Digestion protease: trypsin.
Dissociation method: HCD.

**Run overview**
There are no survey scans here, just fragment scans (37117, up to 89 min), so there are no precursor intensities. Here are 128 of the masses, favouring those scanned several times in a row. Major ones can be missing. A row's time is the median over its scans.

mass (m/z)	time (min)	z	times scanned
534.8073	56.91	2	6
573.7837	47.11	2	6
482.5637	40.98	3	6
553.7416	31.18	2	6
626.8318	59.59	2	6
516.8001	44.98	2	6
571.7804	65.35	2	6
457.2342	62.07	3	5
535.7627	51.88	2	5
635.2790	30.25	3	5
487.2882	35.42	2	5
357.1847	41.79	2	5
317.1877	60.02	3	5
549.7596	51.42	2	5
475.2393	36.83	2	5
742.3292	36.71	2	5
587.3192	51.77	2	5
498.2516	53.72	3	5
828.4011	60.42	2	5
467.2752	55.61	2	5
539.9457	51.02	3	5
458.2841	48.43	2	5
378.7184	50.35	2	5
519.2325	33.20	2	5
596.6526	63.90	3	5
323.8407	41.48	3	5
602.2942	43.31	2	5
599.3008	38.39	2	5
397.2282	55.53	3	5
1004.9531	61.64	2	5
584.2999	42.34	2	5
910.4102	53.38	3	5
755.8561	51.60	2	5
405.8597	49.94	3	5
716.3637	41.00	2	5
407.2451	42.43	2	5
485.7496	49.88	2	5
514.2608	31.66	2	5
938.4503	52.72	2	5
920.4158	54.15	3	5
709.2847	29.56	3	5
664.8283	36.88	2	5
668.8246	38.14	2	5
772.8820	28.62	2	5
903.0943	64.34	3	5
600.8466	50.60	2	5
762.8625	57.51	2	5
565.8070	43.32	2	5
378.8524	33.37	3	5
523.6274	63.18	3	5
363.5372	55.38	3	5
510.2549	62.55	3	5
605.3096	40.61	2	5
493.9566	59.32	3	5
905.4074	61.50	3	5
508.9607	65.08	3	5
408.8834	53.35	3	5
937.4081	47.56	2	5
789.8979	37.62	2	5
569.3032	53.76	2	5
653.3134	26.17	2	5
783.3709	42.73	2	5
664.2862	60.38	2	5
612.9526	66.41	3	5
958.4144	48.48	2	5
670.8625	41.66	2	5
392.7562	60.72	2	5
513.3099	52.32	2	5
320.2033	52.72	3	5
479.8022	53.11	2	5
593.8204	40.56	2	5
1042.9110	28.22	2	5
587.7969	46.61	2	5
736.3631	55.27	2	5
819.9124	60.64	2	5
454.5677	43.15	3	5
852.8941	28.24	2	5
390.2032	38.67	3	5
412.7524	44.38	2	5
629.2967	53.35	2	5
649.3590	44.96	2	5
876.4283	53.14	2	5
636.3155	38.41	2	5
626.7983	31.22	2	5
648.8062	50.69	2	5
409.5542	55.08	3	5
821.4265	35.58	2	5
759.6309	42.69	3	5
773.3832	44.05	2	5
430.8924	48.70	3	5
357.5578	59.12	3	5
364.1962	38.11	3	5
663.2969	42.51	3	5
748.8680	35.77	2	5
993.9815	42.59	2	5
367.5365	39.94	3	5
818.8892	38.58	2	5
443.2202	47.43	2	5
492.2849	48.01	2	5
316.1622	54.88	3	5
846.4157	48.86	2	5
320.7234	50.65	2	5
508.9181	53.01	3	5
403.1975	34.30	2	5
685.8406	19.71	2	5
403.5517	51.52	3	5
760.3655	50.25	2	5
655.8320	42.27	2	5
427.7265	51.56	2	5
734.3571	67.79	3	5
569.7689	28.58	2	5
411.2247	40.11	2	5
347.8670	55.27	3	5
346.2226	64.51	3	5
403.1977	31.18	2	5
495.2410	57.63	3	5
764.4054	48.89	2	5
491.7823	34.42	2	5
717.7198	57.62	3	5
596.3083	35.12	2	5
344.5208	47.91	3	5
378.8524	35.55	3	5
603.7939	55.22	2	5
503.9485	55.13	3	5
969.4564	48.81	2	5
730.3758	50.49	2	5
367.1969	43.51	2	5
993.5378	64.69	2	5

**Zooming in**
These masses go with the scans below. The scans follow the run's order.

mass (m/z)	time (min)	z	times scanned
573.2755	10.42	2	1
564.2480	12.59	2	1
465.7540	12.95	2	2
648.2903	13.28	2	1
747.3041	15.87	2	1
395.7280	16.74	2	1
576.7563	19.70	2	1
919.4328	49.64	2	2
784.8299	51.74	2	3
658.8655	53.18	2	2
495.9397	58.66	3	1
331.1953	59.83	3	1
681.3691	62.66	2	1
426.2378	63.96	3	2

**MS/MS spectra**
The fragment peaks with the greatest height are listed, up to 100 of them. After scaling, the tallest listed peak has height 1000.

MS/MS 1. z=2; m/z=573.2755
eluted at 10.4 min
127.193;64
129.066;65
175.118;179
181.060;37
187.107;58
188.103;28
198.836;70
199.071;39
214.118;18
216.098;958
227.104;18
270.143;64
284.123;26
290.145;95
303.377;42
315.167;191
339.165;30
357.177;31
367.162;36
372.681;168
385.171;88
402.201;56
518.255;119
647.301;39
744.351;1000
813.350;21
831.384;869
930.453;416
Peak identities:
175.118 → y1 +R
290.145 → y2 +D
518.255 → y4 +VE
647.301 → y5 +E
744.351 → y6 +P
372.681 → y6++
831.384 → y7 +S
930.453 → y8 +V
216.098 → b2 +TN
315.167 → b3 +V
402.201 → b4 +S
199.071 → b2-NH3
385.171 → b4-NH3
188.103 → a2
187.107 → int. VS
214.118 → int. NV
227.104 → int. PE
Proposed peptide: TNVSPEVEDR
Confidence: 99%

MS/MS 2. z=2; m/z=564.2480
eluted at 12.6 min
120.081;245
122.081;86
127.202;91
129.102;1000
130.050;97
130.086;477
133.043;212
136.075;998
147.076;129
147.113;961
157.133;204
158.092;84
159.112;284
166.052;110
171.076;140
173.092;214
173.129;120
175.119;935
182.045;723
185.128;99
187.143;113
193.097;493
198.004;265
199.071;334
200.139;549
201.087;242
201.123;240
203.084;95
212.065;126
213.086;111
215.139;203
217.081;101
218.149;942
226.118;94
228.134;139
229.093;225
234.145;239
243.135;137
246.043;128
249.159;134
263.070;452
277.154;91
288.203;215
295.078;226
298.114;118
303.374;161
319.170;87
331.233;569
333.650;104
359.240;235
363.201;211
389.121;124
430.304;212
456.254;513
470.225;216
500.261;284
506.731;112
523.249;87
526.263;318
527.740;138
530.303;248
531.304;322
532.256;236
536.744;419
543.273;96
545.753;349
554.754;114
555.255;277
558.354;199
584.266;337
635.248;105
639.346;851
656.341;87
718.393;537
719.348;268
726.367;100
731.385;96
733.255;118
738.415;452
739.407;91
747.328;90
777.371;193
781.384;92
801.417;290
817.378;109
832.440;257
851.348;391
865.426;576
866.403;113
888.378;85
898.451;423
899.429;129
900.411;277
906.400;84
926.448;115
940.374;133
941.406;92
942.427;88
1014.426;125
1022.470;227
Peak identities:
147.113 → y1 +K
218.149 → y2 +A
331.233 → y3 +L
430.304 → y4 +V
558.354 → y5 +Q
718.393 → y6 +C(cam)
865.426 → y7 +M(ox)
506.731 → y8++ +M(ox)
263.070 → b2 +DM(ox)
129.102 → y1-H2O
130.086 → y1-NH3
200.139 → y2-H2O
201.123 → y2-NH3
199.071 → b2-CH4SO
133.043 → immonium C(cam)
Proposed peptide: DM(ox)M(ox)C(cam)QVLAK
Confidence: 99%

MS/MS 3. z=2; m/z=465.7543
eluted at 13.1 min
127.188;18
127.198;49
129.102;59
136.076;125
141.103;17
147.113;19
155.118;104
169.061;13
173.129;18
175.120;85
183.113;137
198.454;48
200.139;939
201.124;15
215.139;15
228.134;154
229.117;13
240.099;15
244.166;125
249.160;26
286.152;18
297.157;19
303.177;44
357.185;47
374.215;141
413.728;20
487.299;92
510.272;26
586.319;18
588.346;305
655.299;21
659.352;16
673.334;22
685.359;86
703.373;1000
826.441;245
Peak identities:
175.120 → y1 +R
303.177 → y2 +Q
374.215 → y3 +A
487.299 → y4 +I
588.346 → y5 +T
703.373 → y6 +D
228.134 → b2 +NI
286.152 → y2-NH3
357.185 → y3-NH3
685.359 → y6-H2O
200.139 → a2
201.124 → int. ID-CO
215.139 → int. TI
229.117 → int. ID
Proposed peptide: NIDTIAQR
Confidence: 95%

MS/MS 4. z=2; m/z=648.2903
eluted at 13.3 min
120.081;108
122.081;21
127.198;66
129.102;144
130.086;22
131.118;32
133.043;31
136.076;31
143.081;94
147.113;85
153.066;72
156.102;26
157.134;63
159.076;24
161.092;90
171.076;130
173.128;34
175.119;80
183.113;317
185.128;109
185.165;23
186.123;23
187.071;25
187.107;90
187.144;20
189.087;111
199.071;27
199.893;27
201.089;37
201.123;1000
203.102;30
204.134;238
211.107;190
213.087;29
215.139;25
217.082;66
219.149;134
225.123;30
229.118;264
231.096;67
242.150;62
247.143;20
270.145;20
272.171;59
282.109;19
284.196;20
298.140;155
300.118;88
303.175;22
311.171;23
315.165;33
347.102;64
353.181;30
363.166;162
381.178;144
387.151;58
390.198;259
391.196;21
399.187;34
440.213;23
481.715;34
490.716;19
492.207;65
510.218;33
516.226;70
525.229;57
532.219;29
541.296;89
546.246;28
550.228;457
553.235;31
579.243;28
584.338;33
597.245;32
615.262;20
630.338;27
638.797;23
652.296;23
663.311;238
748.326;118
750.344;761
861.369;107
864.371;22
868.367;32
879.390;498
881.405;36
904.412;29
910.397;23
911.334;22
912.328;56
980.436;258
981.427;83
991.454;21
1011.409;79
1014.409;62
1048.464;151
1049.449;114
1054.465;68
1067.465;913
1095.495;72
Peak identities:
147.113 → y1 +K
204.134 → y2 +G
390.198 → y4 +GE
550.228 → y5 +C(cam)
663.311 → y6 +I
750.344 → y7 +S
879.390 → y8 +E
980.436 → y9 +T
490.716 → y9++
1067.465 → y10 +S
229.118 → b2 +EV
129.102 → y1-H2O
130.086 → y1-NH3
186.123 → y2-H2O
187.107 → y2-NH3
315.165 → y3-H2O
532.219 → y5-H2O
861.369 → y8-H2O
481.715 → y9-H2O++
1049.449 → y10-H2O
525.229 → y10-H2O++
211.107 → b2-H2O
298.140 → b3-H2O
399.187 → b4-H2O
615.262 → b6-H2O
201.123 → a2
159.076 → int. GE-CO
161.092 → int. ST-CO
171.076 → int. ST-H2O
187.071 → int. GE
189.087 → int. ST
199.071 → int. ES-H2O
203.102 → int. TE-CO
213.087 → int. TE-H2O
217.082 → int. ES
231.096 → int. TE
347.102 → int. C(cam)GE
133.043 → immonium C(cam)
Proposed peptide: EVSTESIC(cam)GEGK
Confidence: 99%

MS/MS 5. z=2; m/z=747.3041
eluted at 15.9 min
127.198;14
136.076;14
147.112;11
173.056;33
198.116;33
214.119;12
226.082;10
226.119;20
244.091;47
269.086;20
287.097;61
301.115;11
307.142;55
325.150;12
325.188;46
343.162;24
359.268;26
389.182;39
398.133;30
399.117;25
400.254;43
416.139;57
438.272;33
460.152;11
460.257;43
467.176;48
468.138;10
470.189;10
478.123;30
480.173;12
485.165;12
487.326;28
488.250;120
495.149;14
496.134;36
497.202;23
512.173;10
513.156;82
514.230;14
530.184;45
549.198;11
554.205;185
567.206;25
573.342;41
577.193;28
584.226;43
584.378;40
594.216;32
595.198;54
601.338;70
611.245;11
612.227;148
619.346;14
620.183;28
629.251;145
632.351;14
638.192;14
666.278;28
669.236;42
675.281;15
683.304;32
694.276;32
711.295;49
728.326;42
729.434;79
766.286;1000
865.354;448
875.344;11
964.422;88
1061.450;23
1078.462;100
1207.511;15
Peak identities:
147.112 → y1 +K
307.142 → y2 +C(cam)
467.176 → y3 +C(cam)
554.205 → y4 +S
669.236 → y5 +D
766.286 → y6 +P
865.354 → y7 +V
964.422 → y8 +V
1078.462 → y9 +N
1207.511 → y10 +E
173.056 → b2 +DG
287.097 → b3 +N
416.139 → b4 +E
530.184 → b5 +N
629.251 → b6 +V
728.326 → b7 +V
1061.450 → y9-NH3
269.086 → b3-H2O
398.133 → b4-H2O
399.117 → b4-NH3
512.173 → b5-H2O
513.156 → b5-NH3
611.245 → b6-H2O
612.227 → b6-NH3
711.295 → b7-NH3
214.119 → int. NV
226.082 → int. NE-H2O
244.091 → int. NE
301.115 → int. GNE
325.150 → int. ENV-H2O
343.162 → int. ENV
460.152 → int. PDSC(cam)
620.183 → int. PDSC(cam)C(cam)
Proposed peptide: DGNENVVPDSC(cam)C(cam)K
Confidence: 99%

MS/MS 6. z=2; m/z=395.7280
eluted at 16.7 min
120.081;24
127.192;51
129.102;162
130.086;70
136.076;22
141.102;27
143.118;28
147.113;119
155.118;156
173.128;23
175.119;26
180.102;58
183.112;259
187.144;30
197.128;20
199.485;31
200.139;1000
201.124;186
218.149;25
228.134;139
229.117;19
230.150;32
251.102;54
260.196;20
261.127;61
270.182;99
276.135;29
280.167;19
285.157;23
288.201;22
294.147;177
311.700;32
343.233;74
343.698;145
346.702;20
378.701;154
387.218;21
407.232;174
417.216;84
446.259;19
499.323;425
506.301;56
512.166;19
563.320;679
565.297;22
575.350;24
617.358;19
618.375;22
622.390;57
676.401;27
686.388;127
Peak identities:
147.113 → y1 +K
294.147 → y2 +M(ox)
407.232 → y3 +L
506.301 → y4 +V
563.320 → y5 +G
676.401 → y6 +L
228.134 → b2 +NL
285.157 → b3 +G
129.102 → y1-H2O
130.086 → y1-NH3
230.150 → y2-CH4SO
276.135 → y2-H2O
343.233 → y3-CH4SO
499.323 → y5-CH4SO
200.139 → a2
387.218 → precursor-NH3++
261.127 → int. LM(ox)
270.182 → int. LGV
417.216 → int. GVLM(ox)
Proposed peptide: NLGVLM(ox)K
Confidence: 99%

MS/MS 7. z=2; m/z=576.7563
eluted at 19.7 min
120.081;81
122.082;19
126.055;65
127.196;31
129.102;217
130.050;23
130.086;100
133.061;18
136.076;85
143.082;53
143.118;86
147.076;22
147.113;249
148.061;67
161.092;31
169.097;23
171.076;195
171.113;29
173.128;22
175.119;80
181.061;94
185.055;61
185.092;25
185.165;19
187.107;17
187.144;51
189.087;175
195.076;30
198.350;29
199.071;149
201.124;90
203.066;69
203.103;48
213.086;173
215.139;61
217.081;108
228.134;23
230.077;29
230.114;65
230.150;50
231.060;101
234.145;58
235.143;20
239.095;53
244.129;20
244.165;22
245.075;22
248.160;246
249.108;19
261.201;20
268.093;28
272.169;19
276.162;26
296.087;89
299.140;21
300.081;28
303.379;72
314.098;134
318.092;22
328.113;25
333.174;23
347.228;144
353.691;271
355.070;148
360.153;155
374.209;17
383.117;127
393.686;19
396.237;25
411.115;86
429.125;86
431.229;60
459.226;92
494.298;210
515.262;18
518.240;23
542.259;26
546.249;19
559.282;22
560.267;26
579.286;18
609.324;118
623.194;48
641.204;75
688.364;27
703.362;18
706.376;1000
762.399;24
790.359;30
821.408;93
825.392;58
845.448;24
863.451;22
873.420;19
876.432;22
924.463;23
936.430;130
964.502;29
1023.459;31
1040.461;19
Peak identities:
147.113 → y1 +K
248.160 → y2 +T
347.228 → y3 +V
494.298 → y4 +F
609.324 → y5 +D
706.376 → y6 +P
353.691 → y6++
821.408 → y7 +D
936.430 → y8 +D
1023.459 → y9 +S
217.081 → b2 +ES
129.102 → y1-H2O
130.086 → y1-NH3
230.150 → y2-H2O
688.364 → y6-H2O
199.071 → b2-H2O
314.098 → b3-H2O
429.125 → b4-H2O
641.204 → b6-H2O
189.087 → a2
173.128 → int. VT-CO
185.055 → int. SD-H2O
185.092 → int. DP-CO
201.124 → int. VT
203.066 → int. SD
213.086 → int. DP
231.060 → int. DD
300.081 → int. SDD-H2O
318.092 → int. SDD
328.113 → int. DDP
360.153 → int. PDF
459.226 → int. PDFV
560.267 → int. PDFVT
120.081 → immonium F
Proposed peptide: ESDDPDFVTK
Confidence: 99%

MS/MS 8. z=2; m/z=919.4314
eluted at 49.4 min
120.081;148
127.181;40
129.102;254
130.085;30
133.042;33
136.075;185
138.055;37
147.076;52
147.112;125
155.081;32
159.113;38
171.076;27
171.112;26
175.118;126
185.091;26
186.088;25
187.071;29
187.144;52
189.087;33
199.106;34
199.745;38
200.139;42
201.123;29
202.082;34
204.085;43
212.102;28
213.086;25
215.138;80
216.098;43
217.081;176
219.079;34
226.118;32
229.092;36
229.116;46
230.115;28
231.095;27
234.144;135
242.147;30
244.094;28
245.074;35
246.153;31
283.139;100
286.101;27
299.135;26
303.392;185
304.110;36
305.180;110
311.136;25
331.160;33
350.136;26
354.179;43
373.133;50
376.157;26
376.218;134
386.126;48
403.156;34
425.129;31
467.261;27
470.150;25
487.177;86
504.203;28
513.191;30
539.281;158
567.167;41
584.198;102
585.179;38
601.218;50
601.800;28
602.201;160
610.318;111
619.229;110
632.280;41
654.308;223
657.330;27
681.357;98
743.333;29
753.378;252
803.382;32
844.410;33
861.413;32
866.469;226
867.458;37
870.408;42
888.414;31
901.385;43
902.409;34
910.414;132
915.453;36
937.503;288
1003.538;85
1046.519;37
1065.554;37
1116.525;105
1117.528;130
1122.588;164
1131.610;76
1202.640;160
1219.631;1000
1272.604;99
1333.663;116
Peak identities:
147.112 → y1 +K
234.144 → y2 +S
305.180 → y3 +A
376.218 → y4 +A
539.281 → y5 +Y
654.308 → y6 +D
753.378 → y7 +V
937.503 → y9 +AI
1065.554 → y10 +Q
1219.631 → y12 +PG
610.318 → y12++
1333.663 → y13 +N
217.081 → b2 +SE
304.110 → b3 +S
619.229 → b6 +SNN
129.102 → y1-H2O
130.085 → y1-NH3
601.800 → y12-NH3++
286.101 → b3-H2O
373.133 → b4-H2O
487.177 → b5-H2O
601.218 → b6-H2O
602.201 → b6-NH3
189.087 → a2
155.081 → int. PG
186.088 → int. GQ
202.082 → int. SN
212.102 → int. NP
229.092 → int. NN
230.115 → int. AAS
283.139 → int. PGQ
350.136 → int. DYA
354.179 → int. PGQA
403.156 → int. SSNN
467.261 → int. PGQAI
136.075 → immonium Y
Proposed peptide: SESSNNPGQAIVDYAASK
Confidence: 99%

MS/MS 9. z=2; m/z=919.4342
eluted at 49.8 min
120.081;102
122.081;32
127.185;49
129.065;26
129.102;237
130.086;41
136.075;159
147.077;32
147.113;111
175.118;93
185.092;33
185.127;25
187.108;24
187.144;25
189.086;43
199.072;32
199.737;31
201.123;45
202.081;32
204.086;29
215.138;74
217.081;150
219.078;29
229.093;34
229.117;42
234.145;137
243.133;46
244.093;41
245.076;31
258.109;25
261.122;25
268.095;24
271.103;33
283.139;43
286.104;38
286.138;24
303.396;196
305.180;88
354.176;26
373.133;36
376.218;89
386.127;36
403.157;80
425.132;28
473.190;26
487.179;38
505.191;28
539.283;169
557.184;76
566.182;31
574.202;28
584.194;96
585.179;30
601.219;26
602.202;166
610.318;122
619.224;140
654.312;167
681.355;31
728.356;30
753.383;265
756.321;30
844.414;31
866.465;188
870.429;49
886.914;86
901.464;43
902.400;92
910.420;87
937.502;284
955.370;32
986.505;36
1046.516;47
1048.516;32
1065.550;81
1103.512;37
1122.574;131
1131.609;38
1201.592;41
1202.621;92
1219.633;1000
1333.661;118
The same precursor as scan 8 and at about the same time. Recurring here: scan 8's y5, y6, y7, y9, y10, y12, y12++ and y13.
Peak identities:
147.113 → y1 +K
234.145 → y2 +S
305.180 → y3 +A
376.218 → y4 +A
539.283 → y5 +Y
654.312 → y6 +D
753.383 → y7 +V
866.465 → y8 +I
937.502 → y9 +A
1065.550 → y10 +Q
1122.574 → y11 +G
1219.633 → y12 +P
610.318 → y12++
1333.661 → y13 +N
217.081 → b2 +SE
505.191 → b5 +SSN
619.224 → b6 +N
129.102 → y1-H2O
130.086 → y1-NH3
1048.516 → y10-NH3
1202.621 → y12-NH3
199.072 → b2-H2O
286.104 → b3-H2O
373.133 → b4-H2O
487.179 → b5-H2O
601.219 → b6-H2O
602.202 → b6-NH3
955.370 → b10-NH3
189.086 → a2
910.420 → precursor-H2O++
185.127 → int. AI
202.081 → int. SN
229.093 → int. NN
283.139 → int. PGQ
354.176 → int. PGQA
403.157 → int. SSNN
136.075 → immonium Y
Proposed peptide: SESSNNPGQAIVDYAASK
Confidence: 99%

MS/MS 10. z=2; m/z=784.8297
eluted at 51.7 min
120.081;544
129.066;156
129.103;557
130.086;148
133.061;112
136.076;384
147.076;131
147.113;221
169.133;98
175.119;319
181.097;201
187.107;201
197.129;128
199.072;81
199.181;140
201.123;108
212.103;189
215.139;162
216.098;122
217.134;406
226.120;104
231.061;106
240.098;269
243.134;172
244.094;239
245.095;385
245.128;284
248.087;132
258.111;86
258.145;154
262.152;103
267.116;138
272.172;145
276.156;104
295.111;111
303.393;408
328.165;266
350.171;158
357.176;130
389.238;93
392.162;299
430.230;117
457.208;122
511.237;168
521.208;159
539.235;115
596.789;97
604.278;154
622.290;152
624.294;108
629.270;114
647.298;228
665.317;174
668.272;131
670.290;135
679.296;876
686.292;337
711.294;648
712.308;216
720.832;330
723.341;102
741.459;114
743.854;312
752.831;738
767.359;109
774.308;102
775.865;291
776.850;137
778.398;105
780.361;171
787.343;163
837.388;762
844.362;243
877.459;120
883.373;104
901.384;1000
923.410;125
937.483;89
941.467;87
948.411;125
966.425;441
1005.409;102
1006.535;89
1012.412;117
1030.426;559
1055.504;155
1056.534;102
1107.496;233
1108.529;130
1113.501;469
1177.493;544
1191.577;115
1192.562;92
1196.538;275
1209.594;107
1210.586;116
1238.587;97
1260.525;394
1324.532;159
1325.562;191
Peak identities:
175.119 → y1 +R
262.152 → y2 +S
629.270 → y5 +GYM(ox)
686.292 → y6 +G
787.343 → y7 +T
844.362 → y8 +G
901.384 → y9 +G
1030.426 → y10 +E
1177.493 → y11 +F
1324.532 → y12 +M(ox)
711.294 → y13++ +P
245.128 → b2 +FP
392.162 → b3 +M(ox)
539.235 → b4 +F
668.272 → b5 +E
883.373 → b8 +GGT
723.341 → y7-CH4SO
780.361 → y8-CH4SO
837.388 → y9-CH4SO
966.425 → y10-CH4SO
1012.412 → y10-H2O
1113.501 → y11-CH4SO
1260.525 → y12-CH4SO
679.296 → y13-CH4SO++
328.165 → b3-CH4SO
604.278 → b5-CH4SO
217.134 → a2
511.237 → a4
752.831 → precursor-CH4SO++
216.098 → int. GGT
244.094 → int. EGG
521.208 → int. PM(ox)FE
120.081 → immonium F
136.076 → immonium Y
Proposed peptide: FPM(ox)FEGGTGGYM(ox)SR
Confidence: 99%

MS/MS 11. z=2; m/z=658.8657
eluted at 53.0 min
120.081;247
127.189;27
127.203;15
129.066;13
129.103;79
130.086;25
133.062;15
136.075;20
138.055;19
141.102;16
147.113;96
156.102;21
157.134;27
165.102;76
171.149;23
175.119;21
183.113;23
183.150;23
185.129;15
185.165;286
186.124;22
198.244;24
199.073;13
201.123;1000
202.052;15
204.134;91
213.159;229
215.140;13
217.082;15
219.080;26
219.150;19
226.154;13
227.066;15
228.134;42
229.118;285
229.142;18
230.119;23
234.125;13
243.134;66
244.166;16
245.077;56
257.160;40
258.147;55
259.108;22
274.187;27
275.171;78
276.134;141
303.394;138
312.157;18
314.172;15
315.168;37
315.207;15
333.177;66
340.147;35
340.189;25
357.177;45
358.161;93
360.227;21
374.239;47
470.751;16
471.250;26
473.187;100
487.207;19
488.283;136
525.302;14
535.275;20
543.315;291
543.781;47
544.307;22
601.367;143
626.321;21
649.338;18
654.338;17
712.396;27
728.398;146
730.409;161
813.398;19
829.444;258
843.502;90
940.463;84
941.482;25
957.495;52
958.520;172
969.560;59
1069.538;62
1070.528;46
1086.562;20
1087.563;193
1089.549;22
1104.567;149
Peak identities:
147.113 → y1 +K
204.134 → y2 +G
333.177 → y3 +E
543.315 → y5 +PI
728.398 → y7 +GQ
829.444 → y8 +T
957.495 → y9 +Q
1104.567 → y10 +F
213.159 → b2 +LV
360.227 → b3 +F
488.283 → b4 +Q
129.103 → y1-H2O
130.086 → y1-NH3
186.124 → y2-H2O
315.168 → y3-H2O
525.302 → y5-H2O
1086.562 → y10-H2O
543.781 → y10-H2O++
185.165 → a2
340.189 → int. PIE
120.081 → immonium F
Proposed peptide: LVFQTGQPIEGK
Confidence: 99%

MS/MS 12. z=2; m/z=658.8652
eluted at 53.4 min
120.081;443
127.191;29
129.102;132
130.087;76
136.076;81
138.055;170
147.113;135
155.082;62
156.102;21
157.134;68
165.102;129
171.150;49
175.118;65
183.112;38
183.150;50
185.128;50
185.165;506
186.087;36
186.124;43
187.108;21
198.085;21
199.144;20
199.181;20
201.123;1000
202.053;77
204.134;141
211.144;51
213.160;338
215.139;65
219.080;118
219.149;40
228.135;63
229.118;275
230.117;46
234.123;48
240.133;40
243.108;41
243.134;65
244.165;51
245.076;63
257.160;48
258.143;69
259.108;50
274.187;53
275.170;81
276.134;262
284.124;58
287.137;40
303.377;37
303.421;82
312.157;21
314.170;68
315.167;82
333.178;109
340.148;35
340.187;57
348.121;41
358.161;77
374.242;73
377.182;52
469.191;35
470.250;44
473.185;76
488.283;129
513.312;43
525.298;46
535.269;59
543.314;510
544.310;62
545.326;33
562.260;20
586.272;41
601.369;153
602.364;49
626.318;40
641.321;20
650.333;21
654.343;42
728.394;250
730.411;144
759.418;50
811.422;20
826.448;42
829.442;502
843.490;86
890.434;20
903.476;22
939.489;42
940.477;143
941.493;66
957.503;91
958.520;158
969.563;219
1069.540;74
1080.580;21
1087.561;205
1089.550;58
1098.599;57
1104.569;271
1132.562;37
The same precursor as scan 11 and at about the same time. Recurring here: scan 11's y1, y2, y3, y5, y7, y8, y9 and y10.
Peak identities:
147.113 → y1 +K
204.134 → y2 +G
333.178 → y3 +E
543.314 → y5 +PI
728.394 → y7 +GQ
829.442 → y8 +T
957.503 → y9 +Q
1104.569 → y10 +F
213.160 → b2 +LV
488.283 → b4 +FQ
129.102 → y1-H2O
130.087 → y1-NH3
186.124 → y2-H2O
187.108 → y2-NH3
315.167 → y3-H2O
525.298 → y5-H2O
654.343 → y6-NH3
939.489 → y9-H2O
940.477 → y9-NH3
470.250 → y9-H2O++
185.165 → a2
183.150 → int. PI-CO
186.087 → int. GQ
211.144 → int. PI
215.139 → int. IE-CO
243.134 → int. IE
276.134 → int. FQ
287.137 → int. QTG
340.187 → int. PIE
377.182 → int. FQT
120.081 → immonium F
Proposed peptide: LVFQTGQPIEGK
Confidence: 99%
Likely co-fragmented peptide: AM(ox)EPLVDEGLVK, 2+, precursor 658.84. Ions: b2 219.080, b3 348.121, y5 545.326, y9 969.563, y10 1098.599

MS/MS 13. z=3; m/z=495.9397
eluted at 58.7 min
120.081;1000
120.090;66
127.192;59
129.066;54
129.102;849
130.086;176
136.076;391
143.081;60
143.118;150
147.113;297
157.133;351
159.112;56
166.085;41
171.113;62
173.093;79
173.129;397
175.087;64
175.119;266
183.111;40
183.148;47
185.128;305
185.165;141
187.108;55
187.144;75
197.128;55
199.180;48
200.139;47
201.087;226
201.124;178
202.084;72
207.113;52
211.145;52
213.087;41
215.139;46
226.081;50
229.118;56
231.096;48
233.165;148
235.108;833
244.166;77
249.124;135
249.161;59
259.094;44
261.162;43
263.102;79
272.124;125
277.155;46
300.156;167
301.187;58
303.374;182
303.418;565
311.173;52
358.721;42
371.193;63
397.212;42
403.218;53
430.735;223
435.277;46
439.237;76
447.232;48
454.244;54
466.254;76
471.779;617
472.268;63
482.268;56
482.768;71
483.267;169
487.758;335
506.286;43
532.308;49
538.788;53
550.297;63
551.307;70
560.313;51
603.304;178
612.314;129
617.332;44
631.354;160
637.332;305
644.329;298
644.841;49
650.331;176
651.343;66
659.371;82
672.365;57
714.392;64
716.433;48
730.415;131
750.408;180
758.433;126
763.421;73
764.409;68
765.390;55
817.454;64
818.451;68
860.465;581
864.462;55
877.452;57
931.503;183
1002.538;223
Peak identities:
147.113 → y1 +K
650.331 → y5
860.465 → y7 +PL
430.735 → y7++
931.503 → y8 +A
466.254 → y8++
1002.538 → y9 +A
551.307 → y10++ +V
651.343 → y12++ +AE
185.128 → b2 +IA
129.102 → y1-H2O
130.086 → y1-NH3
157.133 → a2
Proposed peptide: IAAEVAAPLSQC(cam)KK
Confidence: 99%

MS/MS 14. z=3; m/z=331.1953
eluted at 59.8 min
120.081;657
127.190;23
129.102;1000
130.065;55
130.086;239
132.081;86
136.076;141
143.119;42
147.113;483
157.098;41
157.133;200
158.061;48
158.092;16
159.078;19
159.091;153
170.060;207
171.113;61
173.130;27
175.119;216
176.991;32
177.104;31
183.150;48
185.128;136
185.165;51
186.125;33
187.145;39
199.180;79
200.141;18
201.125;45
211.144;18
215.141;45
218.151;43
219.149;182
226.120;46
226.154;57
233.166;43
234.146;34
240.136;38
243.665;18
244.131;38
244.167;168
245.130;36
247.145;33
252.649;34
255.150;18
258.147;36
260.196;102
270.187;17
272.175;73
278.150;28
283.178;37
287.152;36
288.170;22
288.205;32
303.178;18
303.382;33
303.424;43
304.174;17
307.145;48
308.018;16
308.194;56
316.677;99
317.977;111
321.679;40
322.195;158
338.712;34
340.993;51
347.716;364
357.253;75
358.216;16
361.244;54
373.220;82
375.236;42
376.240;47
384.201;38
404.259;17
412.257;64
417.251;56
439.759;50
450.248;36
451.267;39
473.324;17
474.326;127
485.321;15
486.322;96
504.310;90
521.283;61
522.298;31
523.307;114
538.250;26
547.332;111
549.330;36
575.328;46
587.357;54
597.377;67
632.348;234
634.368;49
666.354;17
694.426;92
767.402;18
Peak identities:
175.119 → y1 +R
252.649 → y5++
288.170 → y6++ +A
316.677 → y7++ +G
373.220 → y8++ +I
247.145 → b2 +FV
417.251 → b4 +IG
575.328 → b6 +AS
632.348 → b7 +G
158.092 → y1-NH3
244.131 → y5-NH3++
219.149 → a2
120.081 → immonium F
Proposed peptide: FVIGASGGKR
Confidence: 99%

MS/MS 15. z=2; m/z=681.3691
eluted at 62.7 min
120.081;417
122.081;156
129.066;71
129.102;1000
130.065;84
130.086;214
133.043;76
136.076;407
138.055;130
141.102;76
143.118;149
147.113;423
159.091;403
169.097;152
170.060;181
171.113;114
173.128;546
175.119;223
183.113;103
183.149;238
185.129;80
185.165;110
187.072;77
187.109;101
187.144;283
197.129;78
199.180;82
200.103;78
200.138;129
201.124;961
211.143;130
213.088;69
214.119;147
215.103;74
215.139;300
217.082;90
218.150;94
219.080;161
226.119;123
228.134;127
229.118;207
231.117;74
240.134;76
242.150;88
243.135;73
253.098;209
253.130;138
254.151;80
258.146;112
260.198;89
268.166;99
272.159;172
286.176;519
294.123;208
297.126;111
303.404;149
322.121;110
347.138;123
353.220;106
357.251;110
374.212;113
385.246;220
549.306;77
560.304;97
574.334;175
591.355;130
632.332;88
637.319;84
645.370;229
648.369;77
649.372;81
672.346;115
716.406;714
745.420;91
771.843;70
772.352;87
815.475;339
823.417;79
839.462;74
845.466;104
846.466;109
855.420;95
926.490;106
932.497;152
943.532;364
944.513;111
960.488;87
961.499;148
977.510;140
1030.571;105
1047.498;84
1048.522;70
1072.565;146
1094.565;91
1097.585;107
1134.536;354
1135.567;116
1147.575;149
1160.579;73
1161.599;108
Peak identities:
175.119 → y1 +R
374.212 → y3 +AQ
574.334 → y5 +SL
645.370 → y6 +A
716.406 → y7 +A
815.475 → y8 +V
943.532 → y9 +Q
1161.599 → y11 +AM(ox)
201.124 → b2 +SI
272.159 → b3 +A
1072.565 → y10-H2O
183.113 → b2-H2O
254.151 → b3-H2O
173.128 → a2
242.150 → int. VAA
347.138 → int. AM(ox)Q
Proposed peptide: SIAM(ox)QVAASLAQR
Confidence: 90%

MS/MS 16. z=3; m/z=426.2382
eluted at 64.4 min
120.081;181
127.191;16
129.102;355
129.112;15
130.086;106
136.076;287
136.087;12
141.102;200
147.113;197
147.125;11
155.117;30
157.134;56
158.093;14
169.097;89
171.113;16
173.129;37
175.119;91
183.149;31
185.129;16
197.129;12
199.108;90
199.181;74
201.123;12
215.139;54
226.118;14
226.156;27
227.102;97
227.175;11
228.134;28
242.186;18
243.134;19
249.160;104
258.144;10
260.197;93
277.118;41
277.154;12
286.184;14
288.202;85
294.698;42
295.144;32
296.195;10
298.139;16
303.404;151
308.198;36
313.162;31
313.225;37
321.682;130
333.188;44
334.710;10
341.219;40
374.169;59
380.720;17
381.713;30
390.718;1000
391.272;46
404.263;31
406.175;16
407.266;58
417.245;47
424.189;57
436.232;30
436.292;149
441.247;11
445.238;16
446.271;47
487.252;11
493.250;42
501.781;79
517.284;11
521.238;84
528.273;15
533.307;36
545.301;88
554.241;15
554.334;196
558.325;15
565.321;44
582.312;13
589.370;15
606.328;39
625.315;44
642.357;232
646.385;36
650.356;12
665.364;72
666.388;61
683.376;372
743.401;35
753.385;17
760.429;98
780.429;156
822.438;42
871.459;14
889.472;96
Peak identities: no assignments
Proposed peptide: no reliable match

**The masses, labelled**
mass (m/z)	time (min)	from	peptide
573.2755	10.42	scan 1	TNVSPEVEDR
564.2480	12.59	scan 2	DM(ox)M(ox)C(cam)QVLAK
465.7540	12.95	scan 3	NIDTIAQR
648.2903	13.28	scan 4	EVSTESIC(cam)GEGK
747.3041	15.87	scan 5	DGNENVVPDSC(cam)C(cam)K
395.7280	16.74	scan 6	NLGVLM(ox)K
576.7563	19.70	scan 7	ESDDPDFVTK
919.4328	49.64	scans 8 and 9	SESSNNPGQAIVDYAASK
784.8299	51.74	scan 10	FPM(ox)FEGGTGGYM(ox)SR
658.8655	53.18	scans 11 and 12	LVFQTGQPIEGK
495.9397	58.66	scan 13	IAAEVAAPLSQC(cam)KK
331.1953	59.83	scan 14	FVIGASGGKR
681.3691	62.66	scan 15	SIAM(ox)QVAASLAQR
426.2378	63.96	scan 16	no label